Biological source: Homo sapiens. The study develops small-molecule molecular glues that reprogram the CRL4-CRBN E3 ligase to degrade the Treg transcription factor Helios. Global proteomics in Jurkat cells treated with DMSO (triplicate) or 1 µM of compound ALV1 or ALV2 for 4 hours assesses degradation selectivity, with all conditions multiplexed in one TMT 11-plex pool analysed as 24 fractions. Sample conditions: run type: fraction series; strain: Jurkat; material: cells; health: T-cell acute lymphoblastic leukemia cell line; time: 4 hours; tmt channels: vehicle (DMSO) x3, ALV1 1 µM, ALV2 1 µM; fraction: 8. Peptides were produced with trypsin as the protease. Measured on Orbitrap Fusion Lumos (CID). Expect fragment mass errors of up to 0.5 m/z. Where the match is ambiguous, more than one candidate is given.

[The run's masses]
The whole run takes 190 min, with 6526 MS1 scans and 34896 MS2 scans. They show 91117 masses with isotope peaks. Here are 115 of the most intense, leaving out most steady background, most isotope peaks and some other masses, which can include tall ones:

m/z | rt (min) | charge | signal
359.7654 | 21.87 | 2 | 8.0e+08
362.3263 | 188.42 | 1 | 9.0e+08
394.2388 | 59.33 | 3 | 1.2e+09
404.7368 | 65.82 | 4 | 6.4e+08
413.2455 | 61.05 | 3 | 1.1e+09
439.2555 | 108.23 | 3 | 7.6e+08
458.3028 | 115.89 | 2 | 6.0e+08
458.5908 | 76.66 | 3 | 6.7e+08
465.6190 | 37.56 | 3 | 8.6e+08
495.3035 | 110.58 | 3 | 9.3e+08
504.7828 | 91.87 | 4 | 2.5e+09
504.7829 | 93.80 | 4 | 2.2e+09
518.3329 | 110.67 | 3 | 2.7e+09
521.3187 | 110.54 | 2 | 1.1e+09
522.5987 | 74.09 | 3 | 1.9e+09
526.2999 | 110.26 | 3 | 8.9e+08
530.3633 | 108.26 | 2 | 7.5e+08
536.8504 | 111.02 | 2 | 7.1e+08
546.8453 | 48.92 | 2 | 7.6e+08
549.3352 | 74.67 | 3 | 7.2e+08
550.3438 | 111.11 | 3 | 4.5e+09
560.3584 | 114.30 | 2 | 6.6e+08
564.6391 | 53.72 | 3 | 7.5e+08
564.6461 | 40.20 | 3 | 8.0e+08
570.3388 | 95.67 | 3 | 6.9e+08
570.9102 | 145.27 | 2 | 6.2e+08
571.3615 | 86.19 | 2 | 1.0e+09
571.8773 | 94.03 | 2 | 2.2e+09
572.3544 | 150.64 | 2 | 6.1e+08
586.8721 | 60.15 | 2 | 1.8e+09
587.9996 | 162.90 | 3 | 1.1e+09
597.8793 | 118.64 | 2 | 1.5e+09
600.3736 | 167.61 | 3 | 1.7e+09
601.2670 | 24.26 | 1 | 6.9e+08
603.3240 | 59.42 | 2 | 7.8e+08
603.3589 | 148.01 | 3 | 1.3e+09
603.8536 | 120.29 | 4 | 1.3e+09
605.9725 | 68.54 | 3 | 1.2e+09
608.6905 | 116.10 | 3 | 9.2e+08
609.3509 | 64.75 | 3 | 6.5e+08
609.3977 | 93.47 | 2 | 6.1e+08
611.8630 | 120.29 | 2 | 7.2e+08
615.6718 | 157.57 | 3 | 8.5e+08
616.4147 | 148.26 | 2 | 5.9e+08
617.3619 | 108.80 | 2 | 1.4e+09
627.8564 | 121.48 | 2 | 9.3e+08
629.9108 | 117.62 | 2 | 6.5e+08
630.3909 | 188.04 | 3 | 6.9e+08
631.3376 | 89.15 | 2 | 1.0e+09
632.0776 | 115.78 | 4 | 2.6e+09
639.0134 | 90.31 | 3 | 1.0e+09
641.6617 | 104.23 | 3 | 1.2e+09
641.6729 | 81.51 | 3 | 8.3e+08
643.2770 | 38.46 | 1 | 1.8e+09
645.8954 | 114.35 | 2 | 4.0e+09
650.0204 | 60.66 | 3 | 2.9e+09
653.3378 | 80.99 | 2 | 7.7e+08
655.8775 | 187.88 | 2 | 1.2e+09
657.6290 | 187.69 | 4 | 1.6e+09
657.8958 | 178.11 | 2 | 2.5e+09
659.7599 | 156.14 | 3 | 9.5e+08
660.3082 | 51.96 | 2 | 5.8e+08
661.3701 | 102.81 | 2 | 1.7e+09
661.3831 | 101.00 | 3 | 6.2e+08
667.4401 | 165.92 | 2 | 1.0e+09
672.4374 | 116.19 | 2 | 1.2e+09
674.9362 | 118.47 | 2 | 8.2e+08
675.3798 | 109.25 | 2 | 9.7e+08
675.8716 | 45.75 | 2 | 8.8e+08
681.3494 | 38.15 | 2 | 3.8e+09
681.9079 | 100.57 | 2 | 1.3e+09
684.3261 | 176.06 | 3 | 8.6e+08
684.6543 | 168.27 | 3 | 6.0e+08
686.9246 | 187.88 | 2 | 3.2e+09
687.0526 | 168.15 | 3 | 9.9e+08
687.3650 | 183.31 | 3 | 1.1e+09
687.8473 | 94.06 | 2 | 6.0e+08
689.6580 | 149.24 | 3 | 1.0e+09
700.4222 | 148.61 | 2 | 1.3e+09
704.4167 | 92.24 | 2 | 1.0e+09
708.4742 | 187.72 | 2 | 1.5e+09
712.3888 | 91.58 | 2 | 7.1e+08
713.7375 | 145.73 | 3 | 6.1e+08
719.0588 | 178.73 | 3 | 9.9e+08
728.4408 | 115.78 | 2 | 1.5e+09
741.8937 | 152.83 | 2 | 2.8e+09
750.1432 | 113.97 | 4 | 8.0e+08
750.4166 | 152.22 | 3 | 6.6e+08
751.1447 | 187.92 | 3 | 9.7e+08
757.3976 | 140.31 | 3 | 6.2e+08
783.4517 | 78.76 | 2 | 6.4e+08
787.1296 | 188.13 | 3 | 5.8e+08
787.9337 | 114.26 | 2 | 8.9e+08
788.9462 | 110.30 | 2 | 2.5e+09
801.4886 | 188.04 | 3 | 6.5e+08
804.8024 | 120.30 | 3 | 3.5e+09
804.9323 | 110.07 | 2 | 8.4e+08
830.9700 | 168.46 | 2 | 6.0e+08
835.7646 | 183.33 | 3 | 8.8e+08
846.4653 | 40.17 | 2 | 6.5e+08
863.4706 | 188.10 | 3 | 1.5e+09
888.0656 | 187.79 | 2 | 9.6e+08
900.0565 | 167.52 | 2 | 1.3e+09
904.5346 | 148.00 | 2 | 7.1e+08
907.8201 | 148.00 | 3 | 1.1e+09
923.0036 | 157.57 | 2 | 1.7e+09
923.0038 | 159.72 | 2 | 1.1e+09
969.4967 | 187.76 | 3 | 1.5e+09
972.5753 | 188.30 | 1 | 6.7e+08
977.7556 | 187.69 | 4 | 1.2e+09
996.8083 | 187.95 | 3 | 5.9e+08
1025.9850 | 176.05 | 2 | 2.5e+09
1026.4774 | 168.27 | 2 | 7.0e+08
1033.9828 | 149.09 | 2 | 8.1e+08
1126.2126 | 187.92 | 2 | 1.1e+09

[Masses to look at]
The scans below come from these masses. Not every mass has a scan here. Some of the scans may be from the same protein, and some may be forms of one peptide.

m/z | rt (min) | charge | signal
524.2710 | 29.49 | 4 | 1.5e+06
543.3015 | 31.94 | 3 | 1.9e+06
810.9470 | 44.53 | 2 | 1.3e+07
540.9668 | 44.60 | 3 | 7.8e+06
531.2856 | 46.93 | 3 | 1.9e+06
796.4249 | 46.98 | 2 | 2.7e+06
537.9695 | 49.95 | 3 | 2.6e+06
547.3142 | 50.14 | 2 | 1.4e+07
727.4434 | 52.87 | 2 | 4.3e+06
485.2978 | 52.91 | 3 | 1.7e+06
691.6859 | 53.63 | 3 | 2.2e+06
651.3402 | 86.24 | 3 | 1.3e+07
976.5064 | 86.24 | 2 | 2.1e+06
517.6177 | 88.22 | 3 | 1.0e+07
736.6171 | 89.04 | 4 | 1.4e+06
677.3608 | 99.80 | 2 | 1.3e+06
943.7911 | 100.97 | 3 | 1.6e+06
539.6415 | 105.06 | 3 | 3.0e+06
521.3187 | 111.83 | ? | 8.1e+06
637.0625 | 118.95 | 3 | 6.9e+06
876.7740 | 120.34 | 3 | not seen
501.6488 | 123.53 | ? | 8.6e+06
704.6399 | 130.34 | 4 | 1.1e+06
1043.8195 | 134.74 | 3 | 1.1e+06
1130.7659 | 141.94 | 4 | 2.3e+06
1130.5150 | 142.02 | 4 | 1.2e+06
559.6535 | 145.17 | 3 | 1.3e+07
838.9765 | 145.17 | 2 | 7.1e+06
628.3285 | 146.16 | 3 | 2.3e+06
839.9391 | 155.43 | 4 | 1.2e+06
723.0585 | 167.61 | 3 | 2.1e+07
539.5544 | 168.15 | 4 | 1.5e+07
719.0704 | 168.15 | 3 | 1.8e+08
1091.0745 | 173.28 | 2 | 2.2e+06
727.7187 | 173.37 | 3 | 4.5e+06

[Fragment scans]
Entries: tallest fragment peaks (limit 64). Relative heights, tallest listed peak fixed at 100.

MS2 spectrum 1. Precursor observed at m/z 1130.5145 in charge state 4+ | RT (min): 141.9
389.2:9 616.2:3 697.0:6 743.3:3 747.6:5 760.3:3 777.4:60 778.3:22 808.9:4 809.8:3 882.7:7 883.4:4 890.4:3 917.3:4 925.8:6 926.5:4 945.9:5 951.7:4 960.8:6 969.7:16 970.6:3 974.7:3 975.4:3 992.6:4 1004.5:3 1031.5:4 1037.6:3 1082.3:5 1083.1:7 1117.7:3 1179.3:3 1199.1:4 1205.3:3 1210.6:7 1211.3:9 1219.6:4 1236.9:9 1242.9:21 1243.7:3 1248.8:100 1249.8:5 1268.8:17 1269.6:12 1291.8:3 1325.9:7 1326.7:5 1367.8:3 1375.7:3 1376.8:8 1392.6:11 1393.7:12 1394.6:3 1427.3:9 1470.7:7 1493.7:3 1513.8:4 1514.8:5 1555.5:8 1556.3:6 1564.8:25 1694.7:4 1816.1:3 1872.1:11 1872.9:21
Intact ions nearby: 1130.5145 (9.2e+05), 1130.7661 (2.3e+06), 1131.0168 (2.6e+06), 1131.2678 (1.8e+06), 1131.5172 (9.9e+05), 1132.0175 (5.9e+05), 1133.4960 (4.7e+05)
Marked peaks:
| m/z | ion |
|---|---|
| 777.4 | y7 |
| 778.3 | y7 iso1 |
| 1242.9 | y22^2+ |
| 1268.8 | b20^2+ or b9 |
| 969.7 | b15^2+ |
| 1393.7 | y12 iso1 |
| 1392.6 | y12 |
| 1872.1 | b31^2+ |
| 389.2 | y4-17 or y7^2+ |
| 882.7 | b13^2+ |
| 697.0 | y12^2+ |
| 747.6 | y13^2+ |
| 1513.8 | b25^2+ |
| 808.9 | b12^2+ |
| 992.6 | y18^2+ |
| 760.3 | y7-17 |
| 1004.5 | y9 |
| 1493.7 | y13 |
| 1291.8 | y23^2+ |
| 1375.7 | y12-17 |
| 890.4 | y8 |
Proposed peptide: (tmt)-ELQDHSNQSSFNFSSPESWVNTTSSTPYQNIPC(cam)NGSSR - good, 90%
Protein: Probable helicase with zinc finger domain (HELZ, P42694)

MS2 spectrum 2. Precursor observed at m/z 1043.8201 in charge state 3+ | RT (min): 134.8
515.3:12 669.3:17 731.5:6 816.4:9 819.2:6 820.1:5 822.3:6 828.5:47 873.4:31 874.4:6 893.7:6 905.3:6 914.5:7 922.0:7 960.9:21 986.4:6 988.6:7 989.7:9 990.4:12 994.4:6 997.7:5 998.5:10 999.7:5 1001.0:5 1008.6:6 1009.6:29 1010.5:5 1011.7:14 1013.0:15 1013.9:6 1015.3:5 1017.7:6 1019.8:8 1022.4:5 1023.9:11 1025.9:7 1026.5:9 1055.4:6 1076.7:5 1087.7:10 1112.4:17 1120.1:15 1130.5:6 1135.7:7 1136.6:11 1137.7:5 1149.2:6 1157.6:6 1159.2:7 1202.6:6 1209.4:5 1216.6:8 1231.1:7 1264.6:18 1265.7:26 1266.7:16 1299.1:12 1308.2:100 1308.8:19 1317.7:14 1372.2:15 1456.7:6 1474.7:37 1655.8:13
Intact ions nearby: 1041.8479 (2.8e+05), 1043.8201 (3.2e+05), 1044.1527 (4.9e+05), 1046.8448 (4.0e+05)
Marked peaks:
| m/z | ion |
|---|---|
| 1308.2 | y26^2+ |
| 828.5 | y14^2+ |
| 1474.7 | b17 |
| 873.4 | y7 |
| 1009.6 | y18^2+ |
| 960.9 | y17^2+ |
| 669.3 | y5 or b7 |
| 1372.2 | y27^2+ |
| 1013.0 | b22-18^2+ |
| 1120.1 | b24-18^2+ |
| 1317.7 | y11 |
| 1655.8 | y14 |
| 515.3 | b5 |
| 1087.7 | y9 |
| 816.4 | y6 |
| 1216.6 | y10 |
| 1159.2 | y22^2+ |
| 986.4 | y8 |
| 1055.4 | b12 |
| 1157.6 | b25^2+ |
| 1456.7 | b17-18 |
| 874.4 | y7 iso1 |
| 1130.5 | y21^2+ |
| 1202.6 | y23^2+ |
Proposed peptide: GEAEQPGGSGGQGPPPAPQLTETLGFYESDR - firm, 99%
Protein: Transmembrane anterior posterior transformation protein 1 homolog (TAPT1, Q6NXT6)

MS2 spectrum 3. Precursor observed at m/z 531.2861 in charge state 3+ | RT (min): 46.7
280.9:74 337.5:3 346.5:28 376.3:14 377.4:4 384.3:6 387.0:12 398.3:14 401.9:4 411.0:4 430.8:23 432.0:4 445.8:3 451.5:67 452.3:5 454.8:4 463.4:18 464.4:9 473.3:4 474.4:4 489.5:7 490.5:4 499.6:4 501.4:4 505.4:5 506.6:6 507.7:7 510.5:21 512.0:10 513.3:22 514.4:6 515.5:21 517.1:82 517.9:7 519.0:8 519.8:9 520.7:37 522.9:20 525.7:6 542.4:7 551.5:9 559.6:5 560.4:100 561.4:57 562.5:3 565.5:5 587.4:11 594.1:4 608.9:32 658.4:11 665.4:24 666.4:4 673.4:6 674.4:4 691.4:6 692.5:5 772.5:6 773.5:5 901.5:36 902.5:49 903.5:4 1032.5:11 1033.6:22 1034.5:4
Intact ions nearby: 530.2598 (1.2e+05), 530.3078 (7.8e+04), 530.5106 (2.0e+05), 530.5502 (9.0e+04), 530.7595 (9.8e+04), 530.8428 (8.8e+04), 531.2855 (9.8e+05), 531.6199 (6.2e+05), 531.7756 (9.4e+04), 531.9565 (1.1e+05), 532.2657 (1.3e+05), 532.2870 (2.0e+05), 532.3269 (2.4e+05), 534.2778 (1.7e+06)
Marked peaks:
| m/z | ion |
|---|---|
| 560.4 | y3 |
| 517.1 | b7^2+ |
| 280.9 | y3^2+ |
| 451.5 | b6^2+ |
| 902.5 | y6-17 |
| 901.5 | b6 |
| 608.9 | b9^2+ |
| 346.5 | y4^2+ |
| 463.4 | y2 |
| 398.3 | b2-17 |
| 376.3 | y1 |
| 387.0 | b5^2+ |
| 1032.5 | b7 |
| 542.4 | y3-18 |
| 691.4 | y4 |
| 772.5 | b5 |
| 565.5 | b8^2+ |
| 903.5 | y6-17 iso1 |
| 411.0 | y5^2+ |
| 377.4 | y1 iso1 |
Proposed peptide: (tmt)-GQEEVEMPSK(tmt) - firm, 99%
Protein: Protein RRP5 homolog (PDCD11, Q14690)

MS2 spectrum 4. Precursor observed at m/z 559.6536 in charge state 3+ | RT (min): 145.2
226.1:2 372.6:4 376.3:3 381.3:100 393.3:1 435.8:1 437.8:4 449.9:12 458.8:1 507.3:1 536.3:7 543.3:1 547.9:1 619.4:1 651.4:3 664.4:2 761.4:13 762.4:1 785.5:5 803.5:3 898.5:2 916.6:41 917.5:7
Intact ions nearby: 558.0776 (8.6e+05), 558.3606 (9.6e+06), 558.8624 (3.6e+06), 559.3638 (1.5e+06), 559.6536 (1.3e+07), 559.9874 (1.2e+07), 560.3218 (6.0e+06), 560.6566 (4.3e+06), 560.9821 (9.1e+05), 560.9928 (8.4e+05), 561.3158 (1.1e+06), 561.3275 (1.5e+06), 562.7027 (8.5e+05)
Marked peaks:
| m/z | ion |
|---|---|
| 381.3 | y4^2+ |
| 916.6 | b6 |
| 761.4 | y4 |
| 449.9 | b6-18^2+ |
| 536.3 | y2 |
| 917.5 | b6 iso1 |
| 785.5 | b5-18 |
| 437.8 | y5^2+ |
| 803.5 | b5 |
| 376.3 | y1 |
| 651.4 | b9^2+ |
| 664.4 | y3 |
| 762.4 | y4 iso1 |
| 619.4 | b3 |
Proposed peptide: (tmt)-LEFPSLPQC(cam)K(tmt) - firm, 99%
Protein: Serine/threonine/tyrosine-interacting protein (STYX, Q8WUJ0)

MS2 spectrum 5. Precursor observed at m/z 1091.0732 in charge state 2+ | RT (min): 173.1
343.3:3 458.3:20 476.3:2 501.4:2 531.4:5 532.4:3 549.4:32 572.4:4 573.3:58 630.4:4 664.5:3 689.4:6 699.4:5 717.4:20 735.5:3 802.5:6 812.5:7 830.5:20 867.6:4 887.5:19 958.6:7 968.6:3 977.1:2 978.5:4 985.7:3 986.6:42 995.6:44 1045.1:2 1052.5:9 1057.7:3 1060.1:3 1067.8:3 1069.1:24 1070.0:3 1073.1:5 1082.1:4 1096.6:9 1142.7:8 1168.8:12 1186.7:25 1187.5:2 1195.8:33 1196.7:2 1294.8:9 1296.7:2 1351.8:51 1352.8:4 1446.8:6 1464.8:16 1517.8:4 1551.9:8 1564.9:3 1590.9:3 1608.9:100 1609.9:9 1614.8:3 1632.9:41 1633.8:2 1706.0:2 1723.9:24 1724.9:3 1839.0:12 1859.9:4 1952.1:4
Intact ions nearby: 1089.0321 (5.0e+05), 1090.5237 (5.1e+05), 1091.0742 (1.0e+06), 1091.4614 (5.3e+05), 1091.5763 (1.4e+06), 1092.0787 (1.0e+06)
Marked peaks:
| m/z | ion |
|---|---|
| 1608.9 | y15 |
| 573.3 | b3 |
| 1351.8 | y12 |
| 995.6 | y8 |
| 986.6 | b8 |
| 1632.9 | b14 |
| 1195.8 | y10 |
| 549.4 | y4 |
| 1186.7 | b10 |
| 1723.9 | y16 |
| 830.5 | b6 |
| 458.3 | b2 |
| 717.4 | b5 |
| 887.5 | b7 |
| 1464.8 | y13 |
| 1168.8 | b10-18 |
| 1839.0 | y17 |
| 1294.8 | y11 |
| 1096.6 | y9 |
| 1609.9 | y15 iso1 |
| 1551.9 | y14 |
| 812.5 | b6-18 |
| 958.6 | a8 |
| 689.4 | a5 |
| 802.5 | a6 |
| 699.4 | b5-18 |
| 531.4 | y4-18 |
| 978.5 | y8-17 |
| 1082.1 | prec-18^2+ |
| 1352.8 | y12 iso1 |
| 1517.8 | b13 |
| 1859.9 | b16 |
| 630.4 | b4 |
| 735.5 | y6 |
| 343.3 | b1 |
| 1724.9 | y16 iso1 |
| 1614.8 | b14-18 |
| 968.6 | b8-18 |
| 1590.9 | y15-18 |
| 1067.8 | b9-18 |
| 664.5 | y5 |
| 1057.7 | a9 |
| 1196.7 | y10 iso1 |
| 1706.0 | y16-18 |
| 1633.8 | b14 iso1 |
Proposed peptide: (tmt)-LDDGSIGVVTPYADQVFR - firm, 99%
Protein: Probable helicase with zinc finger domain (HELZ, P42694)

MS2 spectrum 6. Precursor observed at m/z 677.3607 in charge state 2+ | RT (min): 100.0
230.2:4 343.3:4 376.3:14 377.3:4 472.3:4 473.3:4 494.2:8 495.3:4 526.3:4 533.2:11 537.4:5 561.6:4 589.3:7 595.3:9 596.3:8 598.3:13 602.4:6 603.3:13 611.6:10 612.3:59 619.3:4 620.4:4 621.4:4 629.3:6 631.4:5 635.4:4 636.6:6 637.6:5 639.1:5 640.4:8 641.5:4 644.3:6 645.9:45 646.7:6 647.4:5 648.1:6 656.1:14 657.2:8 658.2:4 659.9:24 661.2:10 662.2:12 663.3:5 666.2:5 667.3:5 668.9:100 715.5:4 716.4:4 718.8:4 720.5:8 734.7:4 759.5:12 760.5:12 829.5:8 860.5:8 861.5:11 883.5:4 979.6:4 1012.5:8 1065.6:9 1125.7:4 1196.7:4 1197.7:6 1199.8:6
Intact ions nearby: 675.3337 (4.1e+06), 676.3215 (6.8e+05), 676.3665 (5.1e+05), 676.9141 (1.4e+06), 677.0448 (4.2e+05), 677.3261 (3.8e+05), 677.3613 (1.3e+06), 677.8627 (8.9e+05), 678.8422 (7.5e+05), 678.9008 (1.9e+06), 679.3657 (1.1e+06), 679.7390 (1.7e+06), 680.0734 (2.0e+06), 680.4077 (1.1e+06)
Marked peaks:
| m/z | ion |
|---|---|
| 759.5 | b5 |
| 595.3 | y6 |
| 494.2 | y5 |
| 860.5 | b6 |
| 343.3 | b1 |
Proposed peptide: (tmt)-LTSEVTGM(ox)GTL - tentative, 40%
Protein: Poly(rC)-binding protein 3 (PCBP3, P57721), if the peptide is right

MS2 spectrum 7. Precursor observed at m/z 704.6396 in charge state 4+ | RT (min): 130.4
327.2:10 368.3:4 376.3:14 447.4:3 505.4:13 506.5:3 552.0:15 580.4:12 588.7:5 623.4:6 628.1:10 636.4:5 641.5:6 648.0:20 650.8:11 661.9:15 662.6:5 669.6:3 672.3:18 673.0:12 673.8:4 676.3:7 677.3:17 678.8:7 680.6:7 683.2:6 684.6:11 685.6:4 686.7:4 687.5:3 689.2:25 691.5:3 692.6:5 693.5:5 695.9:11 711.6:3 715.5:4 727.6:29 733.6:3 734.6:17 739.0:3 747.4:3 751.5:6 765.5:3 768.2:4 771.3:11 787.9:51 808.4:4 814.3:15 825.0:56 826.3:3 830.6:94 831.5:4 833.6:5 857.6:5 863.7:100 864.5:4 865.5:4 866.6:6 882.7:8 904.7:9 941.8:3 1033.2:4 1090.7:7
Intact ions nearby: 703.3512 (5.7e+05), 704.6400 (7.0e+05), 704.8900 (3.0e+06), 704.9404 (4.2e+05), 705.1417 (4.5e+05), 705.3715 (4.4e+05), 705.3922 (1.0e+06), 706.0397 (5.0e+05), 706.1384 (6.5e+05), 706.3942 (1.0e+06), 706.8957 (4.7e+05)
Marked peaks:
| m/z | ion |
|---|---|
| 863.7 | y20^3+ |
| 830.6 | y19^3+ |
| 825.0 | y12^2+ |
| 787.9 | y18^3+ |
| 672.3 | b6 |
| 677.3 | y15^3+ |
| 734.6 | y17^3+ |
| 661.9 | y9^2+ |
| 814.3 | b21^3+ |
| 552.0 | y7^2+ |
| 376.3 | y1 |
| 580.4 | y8^2+ |
| 327.2 | b3 |
| 628.1 | y14^3+ |
| 641.5 | b11^2+ |
| 768.2 | y11^2+ |
| 941.8 | y14^2+ |
| 747.4 | b13^2+ |
| 733.6 | y2 |
Proposed peptide: NLVQC(cam)GDFPHLLVYGPSGAGK(tmt)K(tmt) - firm, 99%
Protein: Replication factor C subunit 3 (RFC3, P40938)

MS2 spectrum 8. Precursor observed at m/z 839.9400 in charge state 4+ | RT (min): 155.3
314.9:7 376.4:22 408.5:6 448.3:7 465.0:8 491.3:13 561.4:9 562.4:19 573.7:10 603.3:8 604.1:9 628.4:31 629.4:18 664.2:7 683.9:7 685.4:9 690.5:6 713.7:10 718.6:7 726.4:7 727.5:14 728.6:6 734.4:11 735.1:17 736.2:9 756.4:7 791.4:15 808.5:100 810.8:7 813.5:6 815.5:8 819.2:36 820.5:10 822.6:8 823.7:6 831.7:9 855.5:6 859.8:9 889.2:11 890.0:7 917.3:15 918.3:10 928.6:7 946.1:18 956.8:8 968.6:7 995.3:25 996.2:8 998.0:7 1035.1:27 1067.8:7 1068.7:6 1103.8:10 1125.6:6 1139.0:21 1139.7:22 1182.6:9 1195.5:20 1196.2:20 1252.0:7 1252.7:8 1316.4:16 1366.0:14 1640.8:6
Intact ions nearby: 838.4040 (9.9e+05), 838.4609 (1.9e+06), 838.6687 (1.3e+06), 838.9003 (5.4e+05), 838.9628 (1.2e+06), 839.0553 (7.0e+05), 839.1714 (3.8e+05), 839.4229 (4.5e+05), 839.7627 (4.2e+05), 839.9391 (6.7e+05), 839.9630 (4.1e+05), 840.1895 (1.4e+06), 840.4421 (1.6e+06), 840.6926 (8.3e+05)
Marked peaks:
| m/z | ion |
|---|---|
| 628.4 | y3 |
| 995.3 | y16^2+ |
| 376.4 | y1 |
| 1139.0 | b18^2+ |
| 1195.5 | b19^2+ |
| 917.3 | y14^2+ |
| 727.5 | y4 |
| 491.3 | y2 |
| 734.4 | y11^2+ |
| 889.2 | b13^2+ |
| 820.5 | b12^2+ |
| 573.7 | y13^3+ |
| 713.7 | b10^2+ |
| 859.8 | y13^2+ |
| 815.5 | b5 |
| 603.3 | b8^2+ |
| 465.0 | b6^2+ |
| 1067.8 | y17-18^2+ |
| 314.9 | y3^2+ |
| 928.6 | b6 |
| 756.4 | y18^3+ |
| 1252.0 | b20^2+ |
| 968.6 | y6 |
| 728.6 | y4 iso1 |
| 855.5 | y5 |
| 408.5 | b5^2+ |
Proposed peptide: (tmt)-HYVGELYNYGVDHLGEEAILQVHDK(tmt) - firm, 99%
Protein: Rab3 GTPase-activating protein non-catalytic subunit (RAB3GAP2, Q9H2M9)

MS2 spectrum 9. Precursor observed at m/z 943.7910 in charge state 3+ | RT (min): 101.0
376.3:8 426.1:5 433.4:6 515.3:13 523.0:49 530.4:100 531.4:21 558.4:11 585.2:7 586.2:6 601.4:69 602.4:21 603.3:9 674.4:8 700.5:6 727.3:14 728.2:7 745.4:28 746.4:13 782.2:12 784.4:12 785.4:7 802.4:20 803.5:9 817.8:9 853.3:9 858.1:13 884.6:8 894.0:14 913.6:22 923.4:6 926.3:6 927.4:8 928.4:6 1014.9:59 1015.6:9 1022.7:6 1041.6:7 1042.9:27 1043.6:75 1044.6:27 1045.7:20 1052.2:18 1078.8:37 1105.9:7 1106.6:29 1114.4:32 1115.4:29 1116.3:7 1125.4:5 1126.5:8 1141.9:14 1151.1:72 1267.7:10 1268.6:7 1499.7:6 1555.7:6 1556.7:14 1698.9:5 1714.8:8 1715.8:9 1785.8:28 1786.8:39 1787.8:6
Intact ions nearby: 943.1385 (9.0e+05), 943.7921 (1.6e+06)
Marked peaks:
| m/z | ion |
|---|---|
| 530.4 | y3 |
| 601.4 | y4 |
| 1014.9 | y18^2+ |
| 523.0 | y8^2+ |
| 1078.8 | y20^2+ |
| 1114.4 | y21^2+ |
| 1785.8 | b19 |
| 745.4 | b8 |
| 1044.6 | y8 |
| 1042.9 | y19^2+ |
| 602.4 | y4 iso1 |
| 531.4 | y3 iso1 |
| 1045.7 | y8 iso1 |
| 802.4 | b9 |
| 727.3 | b8-18 or b16^2+ |
| 858.1 | b18^2+ |
| 746.4 | b8 iso1 |
| 784.4 | b9-18 or b17^2+ |
| 782.2 | y13^2+ |
| 558.4 | y9^2+ |
| 1267.7 | b14 |
| 853.3 | y15^2+ |
| 803.5 | b9 iso1 |
| 1715.8 | b18 iso1 |
| 817.8 | y14^2+ |
| 884.6 | b19-18^2+ |
| 1714.8 | b18 |
| 674.4 | b7 |
| 376.3 | y1 |
| 1268.6 | b14 iso1 |
| 585.2 | b6-18 |
| 433.4 | y2 |
| 700.5 | y5 |
| 1125.4 | b12 |
Proposed peptide: TEDSGLAAGPPEAAGENFAPC(cam)SVAPGK(tmt) - firm, 99%
Protein: FLYWCH family member 2 (FLYWCH2, Q96CP2)

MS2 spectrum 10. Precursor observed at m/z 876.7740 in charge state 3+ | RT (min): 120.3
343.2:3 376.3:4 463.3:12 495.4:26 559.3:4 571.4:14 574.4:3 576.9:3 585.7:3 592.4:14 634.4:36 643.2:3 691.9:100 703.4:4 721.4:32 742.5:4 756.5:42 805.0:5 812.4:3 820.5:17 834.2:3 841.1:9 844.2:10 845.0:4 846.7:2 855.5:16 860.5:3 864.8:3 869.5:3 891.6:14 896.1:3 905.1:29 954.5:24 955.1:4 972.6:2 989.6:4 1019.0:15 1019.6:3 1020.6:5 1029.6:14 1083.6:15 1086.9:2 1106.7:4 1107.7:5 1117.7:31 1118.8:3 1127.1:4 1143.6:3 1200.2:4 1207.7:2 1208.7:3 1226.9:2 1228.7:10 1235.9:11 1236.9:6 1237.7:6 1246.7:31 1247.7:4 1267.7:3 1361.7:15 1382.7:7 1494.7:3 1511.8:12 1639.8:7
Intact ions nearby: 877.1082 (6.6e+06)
Marked peaks:
| m/z | ion |
|---|---|
| 691.9 | b9^2+ |
| 756.5 | b10^2+ |
| 634.4 | b8^2+ |
| 721.4 | y4 |
| 1246.7 | y9 |
| 1117.7 | y8 |
| 905.1 | b13^2+ |
| 495.4 | b6^2+ |
| 954.5 | b14^2+ |
| 820.5 | y5 |
| 1361.7 | y10 |
| 1019.0 | b15^2+ |
| 1083.6 | b16^2+ |
| 1029.6 | y15^2+ |
| 592.4 | y3 |
| 891.6 | y6 |
| 571.4 | b3 |
| 463.3 | y2 |
| 1511.8 | b10 |
| 1228.7 | y9-18 |
| 1382.7 | b9 |
| 1639.8 | y12 |
| 805.0 | b11^2+ |
| 1020.6 | y7 |
| 1247.7 | y9 iso1 |
| 559.3 | y8^2+ |
| 703.4 | y4-18 |
| 1127.1 | b17^2+ |
| 376.3 | y1 |
| 989.6 | b6 |
| 1267.7 | b8 |
| 576.9 | b7^2+ |
| 896.1 | b13-18^2+ |
| 1143.6 | y17^2+ |
| 343.2 | b1 |
| 574.4 | y3-18 |
| 860.5 | b12-18^2+ |
| 1118.8 | y8 iso1 |
| 1494.7 | b10-17 |
| 972.6 | b6-17 |
Proposed peptide: (tmt)-LLDRFDYDDEPEAVEESK(tmt) - firm, 99%
Protein: SR-related and CTD-associated factor 4 (SCAF4, O95104)

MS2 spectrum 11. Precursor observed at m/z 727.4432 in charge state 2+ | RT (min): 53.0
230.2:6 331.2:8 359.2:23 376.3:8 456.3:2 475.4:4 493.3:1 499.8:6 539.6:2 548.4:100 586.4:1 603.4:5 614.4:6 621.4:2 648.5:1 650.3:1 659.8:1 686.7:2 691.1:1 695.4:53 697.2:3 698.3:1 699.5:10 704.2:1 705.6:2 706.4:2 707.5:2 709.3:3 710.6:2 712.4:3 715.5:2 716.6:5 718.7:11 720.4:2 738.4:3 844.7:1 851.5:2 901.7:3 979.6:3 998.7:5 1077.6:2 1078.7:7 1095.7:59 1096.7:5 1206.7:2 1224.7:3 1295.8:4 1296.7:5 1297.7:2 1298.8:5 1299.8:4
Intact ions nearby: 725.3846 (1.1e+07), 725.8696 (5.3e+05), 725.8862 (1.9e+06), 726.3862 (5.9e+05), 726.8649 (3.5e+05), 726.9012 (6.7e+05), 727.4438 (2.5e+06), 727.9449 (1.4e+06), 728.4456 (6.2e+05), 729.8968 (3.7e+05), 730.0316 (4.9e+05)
Marked peaks:
| m/z | ion |
|---|---|
| 548.4 | y8^2+ |
| 1095.7 | y8 |
| 359.2 | b1 |
| 718.7 | prec-18^2+ |
| 699.5 | y4-17 |
| 331.2 | a1 |
| 376.3 | y1 |
| 499.8 | y7^2+ |
| 716.6 | y4 |
| 998.7 | y7 |
| 1096.7 | y8 iso1 |
| 603.4 | y3 |
| 475.4 | y2 |
| 901.7 | y6 |
| 979.6 | b7 |
| 738.4 | b5 |
| 456.3 | b2 |
| 851.5 | b6 |
| 720.4 | b5-18 |
Proposed peptide: (tmt)-EPPGQLQVK(tmt) - firm, 99%
Protein: Cip1-interacting zinc finger protein (CIZ1, Q9ULV3)

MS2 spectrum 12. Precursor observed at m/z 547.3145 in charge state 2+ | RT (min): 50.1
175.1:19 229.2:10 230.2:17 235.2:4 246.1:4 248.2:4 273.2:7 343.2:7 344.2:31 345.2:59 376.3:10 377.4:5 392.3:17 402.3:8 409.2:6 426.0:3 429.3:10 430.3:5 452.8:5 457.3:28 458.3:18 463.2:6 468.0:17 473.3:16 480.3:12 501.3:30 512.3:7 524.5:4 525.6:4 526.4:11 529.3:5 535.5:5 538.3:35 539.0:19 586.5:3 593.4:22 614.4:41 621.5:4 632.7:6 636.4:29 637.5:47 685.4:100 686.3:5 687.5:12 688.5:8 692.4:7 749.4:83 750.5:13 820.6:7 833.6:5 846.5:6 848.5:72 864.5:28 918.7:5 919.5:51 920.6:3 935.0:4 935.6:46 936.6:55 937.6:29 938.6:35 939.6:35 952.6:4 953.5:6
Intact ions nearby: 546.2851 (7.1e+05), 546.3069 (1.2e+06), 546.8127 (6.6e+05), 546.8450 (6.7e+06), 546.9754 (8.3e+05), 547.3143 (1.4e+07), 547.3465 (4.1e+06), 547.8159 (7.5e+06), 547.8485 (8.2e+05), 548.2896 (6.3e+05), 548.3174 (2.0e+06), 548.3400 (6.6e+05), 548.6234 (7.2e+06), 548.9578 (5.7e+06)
Marked peaks:
| m/z | ion |
|---|---|
| 685.4 | b5 |
| 749.4 | y7 |
| 848.5 | b6 |
| 345.2 | b1 |
| 919.5 | b7 |
| 614.4 | b4 |
| 538.3 | prec-18^2+ |
| 501.3 | b3 |
| 593.4 | y5 |
| 175.1 | y1 |
| 392.3 | y3-17 |
| 473.3 | a3 |
| 750.5 | y7 iso1 |
| 480.3 | y4 |
| 229.2 | y2-17 |
| 402.3 | b2 |
| 692.4 | y6 |
| 820.6 | a6 |
| 409.2 | y3 |
| 463.2 | y4-17 |
| 686.3 | b5 iso1 |
| 246.1 | y2 |
| 586.5 | a4 |
| 920.6 | b7 iso1 |
Proposed peptide: (tmt)-DGVLAYAR - firm, 99%
Protein: Protein RRP5 homolog (PDCD11, Q14690)

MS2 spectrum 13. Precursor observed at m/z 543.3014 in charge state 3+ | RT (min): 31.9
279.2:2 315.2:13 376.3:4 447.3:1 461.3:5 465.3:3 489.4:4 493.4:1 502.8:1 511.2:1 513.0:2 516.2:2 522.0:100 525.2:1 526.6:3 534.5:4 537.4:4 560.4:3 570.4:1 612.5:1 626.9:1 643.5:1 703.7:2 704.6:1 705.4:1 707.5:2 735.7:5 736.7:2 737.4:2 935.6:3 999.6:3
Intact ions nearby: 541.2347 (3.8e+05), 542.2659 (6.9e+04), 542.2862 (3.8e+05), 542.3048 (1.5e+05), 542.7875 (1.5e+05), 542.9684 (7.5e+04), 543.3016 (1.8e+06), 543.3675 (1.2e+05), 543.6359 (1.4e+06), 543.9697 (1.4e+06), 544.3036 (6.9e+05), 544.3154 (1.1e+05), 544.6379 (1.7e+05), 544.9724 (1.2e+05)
Marked peaks:
| m/z | ion |
|---|---|
| 315.2 | b3^2+ |
| 461.3 | b5^2+ |
| 537.4 | prec-18^3+ |
| 376.3 | y1 |
| 489.4 | y2 |
| 999.6 | y6 |
| 560.4 | y3 |
| 707.5 | y4 |
Proposed peptide: (tmt)-RQDYEM(ox)ALK(tmt) - firm, 99%
Protein: Probable helicase with zinc finger domain (HELZ, P42694)

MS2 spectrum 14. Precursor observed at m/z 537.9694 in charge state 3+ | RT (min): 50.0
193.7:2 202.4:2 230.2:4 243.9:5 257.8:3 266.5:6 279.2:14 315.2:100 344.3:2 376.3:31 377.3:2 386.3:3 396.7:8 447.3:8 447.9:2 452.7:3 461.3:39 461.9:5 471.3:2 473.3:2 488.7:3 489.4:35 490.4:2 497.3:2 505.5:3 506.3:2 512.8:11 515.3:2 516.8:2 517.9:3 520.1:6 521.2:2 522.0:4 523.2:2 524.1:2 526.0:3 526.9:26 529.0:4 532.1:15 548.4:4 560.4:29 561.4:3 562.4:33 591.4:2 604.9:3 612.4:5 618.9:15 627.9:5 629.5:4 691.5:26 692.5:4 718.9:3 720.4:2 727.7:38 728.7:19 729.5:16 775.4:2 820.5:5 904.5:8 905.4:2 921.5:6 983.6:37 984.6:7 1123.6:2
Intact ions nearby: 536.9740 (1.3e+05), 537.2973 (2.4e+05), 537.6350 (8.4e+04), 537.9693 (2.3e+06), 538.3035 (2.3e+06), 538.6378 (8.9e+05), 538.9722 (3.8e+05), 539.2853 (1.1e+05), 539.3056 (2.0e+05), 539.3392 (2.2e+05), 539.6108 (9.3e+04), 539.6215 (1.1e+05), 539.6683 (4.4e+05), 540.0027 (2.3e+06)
Relative to scan 13, this peptide measures about 16.00 Da lighter. Recurring here: scan 13's b3^2+, b5^2+, y1, y2 and y3. Shifted by that mass: that scan's y4 to 691.5, y6 to 983.6.
Marked peaks:
| m/z | ion |
|---|---|
| 315.2 | b3^2+ |
| 461.3 | b5^2+ |
| 983.6 | y6 |
| 489.4 | y2 |
| 562.4 | b7^2+ |
| 376.3 | y1 |
| 560.4 | y3 |
| 691.5 | y4 |
| 526.9 | b6^2+ |
| 618.9 | b8^2+ |
| 532.1 | prec-18^3+ |
| 904.5 | b5-17 |
| 396.7 | b4^2+ |
| 984.6 | y6 iso1 |
| 921.5 | b5 |
| 612.4 | b3-17 |
| 820.5 | y5 |
| 629.5 | b3 |
| 692.5 | y4 iso1 |
| 561.4 | y3 iso1 |
| 257.8 | b2^2+ |
| 386.3 | b1 |
| 517.9 | b6-18^2+ |
| 604.9 | y8-18^2+ |
| 775.4 | b4-17 |
| 497.3 | b2-17 |
| 490.4 | y2 iso1 |
| 1123.6 | b7 |
| 377.3 | y1 iso1 |
| 905.4 | b5-17 iso1 |
Proposed peptide: (tmt)-RQDYEMALK(tmt) - firm, 99%
Protein: Probable helicase with zinc finger domain (HELZ, P42694)

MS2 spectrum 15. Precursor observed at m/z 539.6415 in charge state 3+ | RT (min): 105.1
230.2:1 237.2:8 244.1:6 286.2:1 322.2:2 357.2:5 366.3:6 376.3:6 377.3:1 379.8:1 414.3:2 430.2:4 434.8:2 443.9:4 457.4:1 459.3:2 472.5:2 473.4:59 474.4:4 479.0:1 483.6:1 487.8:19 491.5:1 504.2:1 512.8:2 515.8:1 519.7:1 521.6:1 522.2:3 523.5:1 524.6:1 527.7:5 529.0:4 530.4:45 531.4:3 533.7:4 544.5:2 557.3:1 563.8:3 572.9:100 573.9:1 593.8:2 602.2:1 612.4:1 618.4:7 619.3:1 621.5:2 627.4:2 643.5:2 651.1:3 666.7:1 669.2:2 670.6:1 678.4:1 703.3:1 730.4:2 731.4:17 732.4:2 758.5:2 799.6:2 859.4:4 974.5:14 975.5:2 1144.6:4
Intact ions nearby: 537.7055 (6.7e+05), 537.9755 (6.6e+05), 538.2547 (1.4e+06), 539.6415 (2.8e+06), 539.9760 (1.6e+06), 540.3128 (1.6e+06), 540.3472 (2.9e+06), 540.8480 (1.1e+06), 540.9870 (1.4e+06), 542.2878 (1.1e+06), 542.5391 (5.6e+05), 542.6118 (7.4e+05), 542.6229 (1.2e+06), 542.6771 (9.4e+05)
Marked peaks:
| m/z | ion |
|---|---|
| 572.9 | b9^2+ |
| 473.4 | y2 |
| 530.4 | y3 |
| 487.8 | b7^2+ |
| 731.4 | b5 |
| 974.5 | b7 |
| 237.2 | y2^2+ |
| 618.4 | b4 |
| 376.3 | y1 |
| 366.3 | b5^2+ |
| 357.2 | b5-18^2+ |
| 430.2 | b6^2+ |
| 443.9 | y6^2+ |
| 533.7 | prec-18^3+ |
| 474.4 | y2 iso1 |
| 859.4 | b6 |
| 1144.6 | b9 |
| 563.8 | b9-18^2+ |
| 531.4 | y3 iso1 |
| 544.5 | b8^2+ |
| 621.5 | b10^2+ |
| 758.5 | y5 |
| 732.4 | b5 iso1 |
| 975.5 | b7 iso1 |
| 377.3 | y1 iso1 |
| 619.3 | b4 iso1 |
Proposed peptide: (tmt)-MDAAIQDLGPK(tmt) - firm, 99%
Protein: TBC1 domain family member 24 (TBC1D24, Q9ULP9)

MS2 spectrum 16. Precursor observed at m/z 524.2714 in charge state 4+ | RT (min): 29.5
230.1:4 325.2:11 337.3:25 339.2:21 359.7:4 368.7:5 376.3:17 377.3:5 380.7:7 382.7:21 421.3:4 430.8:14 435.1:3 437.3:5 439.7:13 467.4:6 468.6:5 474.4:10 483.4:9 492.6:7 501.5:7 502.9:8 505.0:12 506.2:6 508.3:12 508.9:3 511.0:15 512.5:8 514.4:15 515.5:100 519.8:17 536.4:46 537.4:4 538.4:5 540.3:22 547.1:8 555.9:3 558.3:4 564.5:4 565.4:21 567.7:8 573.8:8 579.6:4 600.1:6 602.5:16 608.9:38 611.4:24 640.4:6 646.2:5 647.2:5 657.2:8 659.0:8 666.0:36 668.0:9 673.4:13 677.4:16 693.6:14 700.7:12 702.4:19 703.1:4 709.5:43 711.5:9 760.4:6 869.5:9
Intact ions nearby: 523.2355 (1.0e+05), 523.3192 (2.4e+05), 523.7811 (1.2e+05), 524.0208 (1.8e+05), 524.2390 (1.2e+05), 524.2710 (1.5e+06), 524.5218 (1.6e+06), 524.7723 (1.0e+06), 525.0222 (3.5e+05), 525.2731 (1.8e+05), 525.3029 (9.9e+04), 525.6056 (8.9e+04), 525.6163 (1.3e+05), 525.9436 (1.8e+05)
Marked peaks:
| m/z | ion |
|---|---|
| 536.4 | y2 |
| 709.5 | y11^2+ |
| 608.9 | y9^2+ |
| 666.0 | y10^2+ |
| 337.3 | y3^2+ |
| 611.4 | b9^2+ |
| 540.3 | b2 |
| 382.7 | b4^2+ |
| 339.2 | b3^2+ |
| 565.4 | y8^2+ |
| 702.4 | b11-18^2+ |
| 519.8 | prec-18^4+ |
| 376.3 | y1 |
| 677.4 | b3 |
| 602.5 | b9-18^2+ |
| 439.7 | b5^2+ |
| 673.4 | y3 |
| 668.0 | b10^2+ |
| 483.4 | b6^2+ |
| 711.5 | b11^2+ |
| 659.0 | b10-18^2+ |
| 380.7 | y4^2+ |
| 760.4 | y4 |
| 537.4 | y2 iso1 |
Proposed peptide: (tmt)-FYHSNSGAQLSHC(cam)K(tmt) - firm, 99%
Protein: Cip1-interacting zinc finger protein (CIZ1, Q9ULV3)

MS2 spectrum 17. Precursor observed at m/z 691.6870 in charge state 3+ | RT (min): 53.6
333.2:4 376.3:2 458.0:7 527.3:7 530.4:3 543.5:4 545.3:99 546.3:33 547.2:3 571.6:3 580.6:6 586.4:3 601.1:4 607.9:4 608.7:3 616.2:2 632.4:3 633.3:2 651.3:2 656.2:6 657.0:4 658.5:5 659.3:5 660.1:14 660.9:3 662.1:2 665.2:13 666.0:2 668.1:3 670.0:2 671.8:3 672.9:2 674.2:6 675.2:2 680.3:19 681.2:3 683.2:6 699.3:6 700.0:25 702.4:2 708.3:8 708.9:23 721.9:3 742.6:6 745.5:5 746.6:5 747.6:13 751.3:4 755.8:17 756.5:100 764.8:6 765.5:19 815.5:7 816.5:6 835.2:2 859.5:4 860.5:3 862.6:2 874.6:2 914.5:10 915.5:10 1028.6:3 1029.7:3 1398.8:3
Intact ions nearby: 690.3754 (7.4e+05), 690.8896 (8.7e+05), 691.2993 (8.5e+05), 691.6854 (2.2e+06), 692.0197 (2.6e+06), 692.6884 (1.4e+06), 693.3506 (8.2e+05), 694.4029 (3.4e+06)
Marked peaks:
| m/z | ion |
|---|---|
| 545.3 | y5 |
| 546.3 | y5 iso1 |
| 755.8 | b13-18^2+ |
| 665.2 | b11^2+ |
| 914.5 | b7 |
| 815.5 | b6 |
| 527.3 | y5-18 |
| 745.5 | y7 |
| 658.5 | y6 |
| 607.9 | b10^2+ |
| 333.2 | y3 |
| 543.5 | b9^2+ |
| 859.5 | y8 |
| 1028.6 | b8 |
| 702.4 | b5 |
Proposed peptide: (tmt)-ATENGLVNGENSIPN(deam)GTR - good, 95%
Protein: Actin-histidine N-methyltransferase (SETD3, Q86TU7)

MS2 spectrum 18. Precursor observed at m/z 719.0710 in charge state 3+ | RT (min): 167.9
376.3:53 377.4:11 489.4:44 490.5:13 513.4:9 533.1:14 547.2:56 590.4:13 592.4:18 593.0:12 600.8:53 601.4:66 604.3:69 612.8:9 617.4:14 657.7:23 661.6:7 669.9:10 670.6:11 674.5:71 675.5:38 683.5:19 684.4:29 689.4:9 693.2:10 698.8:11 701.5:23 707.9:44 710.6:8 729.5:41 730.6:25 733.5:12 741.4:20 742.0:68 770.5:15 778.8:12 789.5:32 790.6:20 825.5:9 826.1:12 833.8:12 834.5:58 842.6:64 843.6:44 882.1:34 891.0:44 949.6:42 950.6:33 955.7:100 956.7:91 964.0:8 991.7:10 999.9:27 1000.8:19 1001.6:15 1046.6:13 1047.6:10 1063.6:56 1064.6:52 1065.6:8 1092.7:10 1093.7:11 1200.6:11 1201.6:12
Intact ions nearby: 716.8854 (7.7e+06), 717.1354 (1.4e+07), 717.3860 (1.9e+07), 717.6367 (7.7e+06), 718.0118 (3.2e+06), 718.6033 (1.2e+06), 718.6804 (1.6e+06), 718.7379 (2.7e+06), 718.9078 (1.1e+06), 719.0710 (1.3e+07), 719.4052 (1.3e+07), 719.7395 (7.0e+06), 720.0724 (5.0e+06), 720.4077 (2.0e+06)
Marked peaks:
| m/z | ion |
|---|---|
| 955.7 | b7 |
| 674.5 | y4 |
| 604.3 | b9^2+ |
| 842.6 | b6 |
| 1063.6 | y7 |
| 547.2 | b8^2+ |
| 376.3 | y1 |
| 600.8 | y8^2+ |
| 843.6 | b6 iso1 |
| 489.4 | y2 |
| 949.6 | y6 |
| 729.5 | b5 |
| 675.5 | y4 iso1 |
| 789.5 | y5 |
| 730.6 | b5 iso1 |
| 657.7 | y9^2+ |
| 701.5 | a5 |
| 790.6 | y5 iso1 |
| 741.4 | b11^2+ |
| 617.4 | y3 |
| 490.5 | y2 iso1 |
| 1046.6 | y7-17 |
| 778.8 | y11^2+ |
| 377.4 | y1 iso1 |
| 1200.6 | y8 |
| 1047.6 | y7-17 iso1 |
| 1092.7 | b8 |
| 513.4 | b3 |
Proposed peptide: (tmt)-GLLSELLHNC(cam)DGQLK(tmt) - firm, 99%
Protein: Replication factor C subunit 3 (RFC3, P40938)

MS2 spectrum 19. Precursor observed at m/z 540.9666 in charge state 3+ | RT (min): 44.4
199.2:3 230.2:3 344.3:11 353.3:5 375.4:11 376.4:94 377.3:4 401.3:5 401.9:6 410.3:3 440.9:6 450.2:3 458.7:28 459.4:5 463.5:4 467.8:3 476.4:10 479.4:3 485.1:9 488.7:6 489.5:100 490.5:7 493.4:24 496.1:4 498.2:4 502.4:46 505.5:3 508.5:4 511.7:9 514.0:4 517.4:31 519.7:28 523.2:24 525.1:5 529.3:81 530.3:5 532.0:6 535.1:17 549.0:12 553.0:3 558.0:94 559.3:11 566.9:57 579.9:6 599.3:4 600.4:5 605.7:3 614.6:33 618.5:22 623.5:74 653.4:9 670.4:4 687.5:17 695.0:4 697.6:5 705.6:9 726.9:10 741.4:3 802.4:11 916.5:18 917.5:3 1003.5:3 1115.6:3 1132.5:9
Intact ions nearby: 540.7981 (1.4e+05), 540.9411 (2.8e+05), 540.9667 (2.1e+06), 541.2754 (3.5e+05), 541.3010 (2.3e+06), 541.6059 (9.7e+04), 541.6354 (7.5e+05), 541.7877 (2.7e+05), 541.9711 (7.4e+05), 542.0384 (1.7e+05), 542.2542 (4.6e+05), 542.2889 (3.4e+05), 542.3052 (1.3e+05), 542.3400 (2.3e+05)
Marked peaks:
| m/z | ion |
|---|---|
| 489.5 | y2 |
| 376.4 | y1 |
| 558.0 | b8-18^2+ |
| 623.5 | b9^2+ |
| 566.9 | b8^2+ |
| 502.4 | b7^2+ |
| 614.6 | b9-18^2+ |
| 458.7 | b6^2+ or y6-18^2+ |
| 493.4 | b7-18^2+ |
| 618.5 | y3 |
| 916.5 | b6 |
| 535.1 | prec-18^3+ |
| 687.5 | b4 |
| 344.3 | b4^2+ or y4-18^2+ |
| 802.4 | b5 |
| 705.6 | y4 |
| 1132.5 | b8 |
| 490.5 | y2 iso1 |
| 532.0 | y7^2+ |
| 353.3 | y4^2+ |
| 377.3 | y1 iso1 |
| 670.4 | b4-17 |
| 410.3 | y5^2+ |
| 467.8 | y6^2+ |
| 1115.6 | b8-17 |
| 1003.5 | b7 |
| 917.5 | b6 iso1 |
Proposed peptide: (tmt)-DITQDNSELK(tmt) - firm, 99%
Protein: Transmembrane anterior posterior transformation protein 1 homolog (TAPT1, Q6NXT6)

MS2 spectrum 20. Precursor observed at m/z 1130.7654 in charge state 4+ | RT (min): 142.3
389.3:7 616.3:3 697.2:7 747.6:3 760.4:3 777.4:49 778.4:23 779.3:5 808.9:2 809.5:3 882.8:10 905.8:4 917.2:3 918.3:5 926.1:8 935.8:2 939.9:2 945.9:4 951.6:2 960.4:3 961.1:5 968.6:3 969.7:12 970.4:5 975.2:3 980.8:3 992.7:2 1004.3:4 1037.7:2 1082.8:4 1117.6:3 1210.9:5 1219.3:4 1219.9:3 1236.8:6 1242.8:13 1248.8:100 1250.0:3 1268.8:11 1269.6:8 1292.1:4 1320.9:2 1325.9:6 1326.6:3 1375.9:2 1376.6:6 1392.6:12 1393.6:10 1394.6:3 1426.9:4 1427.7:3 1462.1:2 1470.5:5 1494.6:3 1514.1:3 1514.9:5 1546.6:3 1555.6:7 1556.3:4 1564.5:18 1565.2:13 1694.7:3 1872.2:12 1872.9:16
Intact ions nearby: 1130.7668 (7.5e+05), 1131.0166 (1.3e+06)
Marked peaks:
| m/z | ion |
|---|---|
| 1248.8 | b31^3+ |
| 777.4 | y7 |
| 778.4 | y7 iso1 |
| 1564.5 | b26^2+ |
| 1392.6 | y12 |
| 1872.2 | b31^2+ |
| 969.7 | b15^2+ |
| 882.8 | b13^2+ |
| 1393.6 | y12 iso1 |
| 1376.6 | b22^2+ |
| 1004.3 | y9 |
| 1514.1 | b25^2+ |
| 809.5 | b12^2+ |
| 1694.7 | b28^2+ |
| 747.6 | y13^2+ |
Proposed peptide: (tmt)-ELQDHSN(deam)QSSFNFSSPESWVNTTSSTPYQNIPC(cam)NGSSR - speculative, 25%; or (tmt)-ELQDHSNQSSFNFSSPESWVN(deam)TTSSTPYQNIPC(cam)NGSSR - speculative, 20%; or (tmt)-ELQDHSNQSSFNFSSPESWVNTTSSTPYQNIPC(cam)NGSSR with an M+1 precursor - speculative, 15%; or (tmt)-ELQDHSNQSSFN(deam)FSSPESWVNTTSSTPYQNIPC(cam)NGSSR - speculative, 10%
Protein: Probable helicase with zinc finger domain (HELZ, P42694), if the peptide is right

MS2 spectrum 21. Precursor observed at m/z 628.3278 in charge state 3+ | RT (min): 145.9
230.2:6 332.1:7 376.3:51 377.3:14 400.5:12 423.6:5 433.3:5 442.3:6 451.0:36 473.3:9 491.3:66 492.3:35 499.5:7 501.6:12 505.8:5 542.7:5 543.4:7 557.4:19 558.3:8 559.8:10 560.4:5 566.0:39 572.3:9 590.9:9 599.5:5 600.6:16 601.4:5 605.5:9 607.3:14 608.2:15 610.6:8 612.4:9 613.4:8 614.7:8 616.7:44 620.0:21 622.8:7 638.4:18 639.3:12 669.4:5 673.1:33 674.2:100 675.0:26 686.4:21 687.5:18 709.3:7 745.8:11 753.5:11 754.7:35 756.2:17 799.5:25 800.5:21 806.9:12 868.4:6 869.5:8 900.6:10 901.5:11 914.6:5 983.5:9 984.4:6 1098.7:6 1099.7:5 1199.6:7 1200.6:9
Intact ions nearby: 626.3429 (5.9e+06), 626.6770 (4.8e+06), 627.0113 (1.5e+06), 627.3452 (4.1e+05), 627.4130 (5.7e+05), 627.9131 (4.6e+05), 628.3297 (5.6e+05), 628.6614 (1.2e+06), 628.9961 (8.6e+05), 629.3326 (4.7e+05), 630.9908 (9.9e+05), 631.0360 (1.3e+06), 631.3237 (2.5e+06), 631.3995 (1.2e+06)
Marked peaks: nothing assigned
Proposed peptide: no confident match

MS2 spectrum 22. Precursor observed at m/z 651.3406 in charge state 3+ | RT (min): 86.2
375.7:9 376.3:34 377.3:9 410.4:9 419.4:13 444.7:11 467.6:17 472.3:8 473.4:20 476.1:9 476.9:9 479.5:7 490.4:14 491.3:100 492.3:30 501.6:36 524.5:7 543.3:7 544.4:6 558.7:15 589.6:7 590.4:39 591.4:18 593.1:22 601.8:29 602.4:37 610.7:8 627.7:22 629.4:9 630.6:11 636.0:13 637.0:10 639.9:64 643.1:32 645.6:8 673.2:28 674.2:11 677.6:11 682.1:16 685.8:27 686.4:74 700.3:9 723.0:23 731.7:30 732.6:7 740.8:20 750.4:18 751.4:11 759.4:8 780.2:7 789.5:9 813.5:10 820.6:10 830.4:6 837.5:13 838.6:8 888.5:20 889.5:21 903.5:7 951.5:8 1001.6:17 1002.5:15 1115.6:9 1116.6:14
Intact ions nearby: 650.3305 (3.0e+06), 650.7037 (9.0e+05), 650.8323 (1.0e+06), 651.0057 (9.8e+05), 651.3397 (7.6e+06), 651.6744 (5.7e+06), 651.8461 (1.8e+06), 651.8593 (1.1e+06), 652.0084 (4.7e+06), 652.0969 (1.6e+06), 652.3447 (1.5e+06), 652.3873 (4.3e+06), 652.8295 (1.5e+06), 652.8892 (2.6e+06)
Marked peaks:
| m/z | ion |
|---|---|
| 491.3 | y2 |
| 590.4 | y3 |
| 501.6 | b7^2+ |
| 376.3 | y1 |
| 731.7 | b11^2+ |
| 492.3 | y2 iso1 |
| 601.8 | b9^2+ |
| 593.1 | b9-18^2+ |
| 888.5 | b6 |
| 473.4 | y2-18 |
| 591.4 | y3 iso1 |
| 750.4 | y4 |
| 1001.6 | b7 |
| 682.1 | b10^2+ |
| 837.5 | y5 |
| 419.4 | y5^2+ |
| 751.4 | y4 iso1 |
| 444.7 | b6^2+ |
| 1115.6 | b8 |
| 377.3 | y1 iso1 |
| 759.4 | b5 |
| 951.5 | y6 |
| 645.6 | prec-18^3+ |
| 838.6 | y5 iso1 |
| 543.3 | b3 |
Proposed peptide: (tmt)-EALSEELNSC(cam)VDK(tmt) - firm, 99%
Protein: Ninein (NIN, Q8N4C6)

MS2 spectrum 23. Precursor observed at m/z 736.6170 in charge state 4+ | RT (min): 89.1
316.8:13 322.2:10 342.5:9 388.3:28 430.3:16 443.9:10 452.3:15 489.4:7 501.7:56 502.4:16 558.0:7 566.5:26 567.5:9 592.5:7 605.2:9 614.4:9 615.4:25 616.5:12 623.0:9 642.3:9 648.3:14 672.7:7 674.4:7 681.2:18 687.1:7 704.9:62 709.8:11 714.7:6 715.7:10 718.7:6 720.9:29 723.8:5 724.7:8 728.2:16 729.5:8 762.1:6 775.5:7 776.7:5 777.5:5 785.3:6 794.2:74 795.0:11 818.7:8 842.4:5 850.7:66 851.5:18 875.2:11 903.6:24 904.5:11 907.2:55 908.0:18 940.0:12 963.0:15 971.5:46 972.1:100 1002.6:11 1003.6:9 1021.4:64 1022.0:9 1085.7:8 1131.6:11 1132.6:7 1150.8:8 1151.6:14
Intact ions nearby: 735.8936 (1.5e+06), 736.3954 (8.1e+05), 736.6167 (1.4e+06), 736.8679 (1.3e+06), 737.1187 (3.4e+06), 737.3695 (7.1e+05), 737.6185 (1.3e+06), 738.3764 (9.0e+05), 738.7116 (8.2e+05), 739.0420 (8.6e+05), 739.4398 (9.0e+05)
Marked peaks:
| m/z | ion |
|---|---|
| 794.2 | y13^2+ |
| 850.7 | y14^2+ |
| 1021.4 | y17^2+ or b16^2+ |
| 501.7 | b3 or b7^2+ |
| 907.2 | y15^2+ |
| 971.5 | y16^2+ |
| 615.4 | b4 |
| 903.6 | b6 |
| 681.2 | y17^3+ |
| 430.3 | b2 |
| 648.3 | y16^3+ |
| 616.5 | b4 iso1 |
| 904.5 | b6 iso1 |
| 1131.6 | b8 |
| 1002.6 | b7 |
| 605.2 | y15^3+ |
| 729.5 | y12^2+ |
| 592.5 | y10^2+ |
| 775.5 | b5 |
| 672.7 | y11^2+ |
| 1132.6 | b8 iso1 |
| 723.8 | y18^3+ |
Proposed peptide: (tmt)-SIANC(cam)QVELLENC(cam)GHSVVM(ox)ERPR - firm, 99%
Protein: Monoacylglycerol lipase ABHD6 (ABHD6, Q9BV23)

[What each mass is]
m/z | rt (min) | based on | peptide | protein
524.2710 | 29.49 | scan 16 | (tmt)-FYHSNSGAQLSHC(cam)K(tmt) | CIZ1
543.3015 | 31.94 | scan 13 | (tmt)-RQDYEM(ox)ALK(tmt) | HELZ
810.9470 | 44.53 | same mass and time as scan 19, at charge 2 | (tmt)-DITQDNSELK(tmt) | TAPT1
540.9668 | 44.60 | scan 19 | (tmt)-DITQDNSELK(tmt) | TAPT1
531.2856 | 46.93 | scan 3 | (tmt)-GQEEVEMPSK(tmt) | PDCD11
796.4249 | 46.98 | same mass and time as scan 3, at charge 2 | (tmt)-GQEEVEMPSK(tmt) | PDCD11
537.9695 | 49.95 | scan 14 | (tmt)-RQDYEMALK(tmt) | HELZ
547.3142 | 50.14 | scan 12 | (tmt)-DGVLAYAR | PDCD11
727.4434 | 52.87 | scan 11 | (tmt)-EPPGQLQVK(tmt) | CIZ1
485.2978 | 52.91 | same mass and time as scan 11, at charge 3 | (tmt)-EPPGQLQVK(tmt) | CIZ1
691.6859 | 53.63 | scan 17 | (tmt)-ATENGLVNGENSIPN(deam)GTR | SETD3
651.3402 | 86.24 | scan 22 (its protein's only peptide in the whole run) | (tmt)-EALSEELNSC(cam)VDK(tmt) | NIN (rests on one peptide)
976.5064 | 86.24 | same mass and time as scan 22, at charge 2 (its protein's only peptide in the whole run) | (tmt)-EALSEELNSC(cam)VDK(tmt) | NIN (rests on one peptide)
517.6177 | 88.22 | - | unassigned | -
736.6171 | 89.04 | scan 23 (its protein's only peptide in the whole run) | (tmt)-SIANC(cam)QVELLENC(cam)GHSVVM(ox)ERPR | ABHD6 (rests on one peptide)
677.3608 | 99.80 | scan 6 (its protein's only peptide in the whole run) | (tmt)-LTSEVTGM(ox)GTL (only a guess) | PCBP3, if the peptide is right (rests on one peptide)
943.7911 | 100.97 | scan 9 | TEDSGLAAGPPEAAGENFAPC(cam)SVAPGK(tmt) | FLYWCH2
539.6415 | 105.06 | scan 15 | (tmt)-MDAAIQDLGPK(tmt) | TBC1D24
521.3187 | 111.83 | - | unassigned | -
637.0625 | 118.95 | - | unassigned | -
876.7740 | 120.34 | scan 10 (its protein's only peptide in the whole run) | (tmt)-LLDRFDYDDEPEAVEESK(tmt) | SCAF4 (rests on one peptide)
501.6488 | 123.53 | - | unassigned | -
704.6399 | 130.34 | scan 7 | NLVQC(cam)GDFPHLLVYGPSGAGK(tmt)K(tmt) | RFC3
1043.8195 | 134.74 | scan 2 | GEAEQPGGSGGQGPPPAPQLTETLGFYESDR | TAPT1
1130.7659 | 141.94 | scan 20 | (tmt)-ELQDHSN(deam)QSSFNFSSPESWVNTTSSTPYQNIPC(cam)NGSSR (only a guess) | HELZ, if the peptide is right
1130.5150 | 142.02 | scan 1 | (tmt)-ELQDHSNQSSFNFSSPESWVNTTSSTPYQNIPC(cam)NGSSR | HELZ
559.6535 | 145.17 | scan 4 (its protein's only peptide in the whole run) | (tmt)-LEFPSLPQC(cam)K(tmt) | STYX (rests on one peptide)
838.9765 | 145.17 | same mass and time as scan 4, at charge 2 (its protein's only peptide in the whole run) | (tmt)-LEFPSLPQC(cam)K(tmt) | STYX (rests on one peptide)
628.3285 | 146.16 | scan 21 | unassigned | -
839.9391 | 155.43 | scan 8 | (tmt)-HYVGELYNYGVDHLGEEAILQVHDK(tmt) | RAB3GAP2
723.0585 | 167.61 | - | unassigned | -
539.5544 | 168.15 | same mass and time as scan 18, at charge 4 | (tmt)-GLLSELLHNC(cam)DGQLK(tmt) | RFC3
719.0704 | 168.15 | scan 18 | (tmt)-GLLSELLHNC(cam)DGQLK(tmt) | RFC3
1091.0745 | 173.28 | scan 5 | (tmt)-LDDGSIGVVTPYADQVFR | HELZ
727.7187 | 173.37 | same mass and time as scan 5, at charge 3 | (tmt)-LDDGSIGVVTPYADQVFR | HELZ

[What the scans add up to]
- Scans 1, 5, 13 and 14: 3 peptides of Probable helicase with zinc finger domain (HELZ, P42694). These scans cover residues 19-27, 945-962 and 1786-1823 of its 1942 residues. Scan 20 may belong here too.
- Scans 2 and 19: 2 peptides of Transmembrane anterior posterior transformation protein 1 homolog (TAPT1, Q6NXT6). These scans cover residues 27-57 and 536-545 of its 567 residues.
- Scans 3 and 12: 2 peptides of Protein RRP5 homolog (PDCD11, Q14690). These scans cover residues 388-395 and 1446-1455 of its 1871 residues.
- Scans 7 and 18: 2 peptides of Replication factor C subunit 3 (RFC3, P40938). These scans cover residues 28-49 and 294-308 of its 356 residues.
- Scans 11 and 16: 2 peptides of Cip1-interacting zinc finger protein (CIZ1, Q9ULV3). These scans cover residues 272-280 and 807-820 of its 898 residues.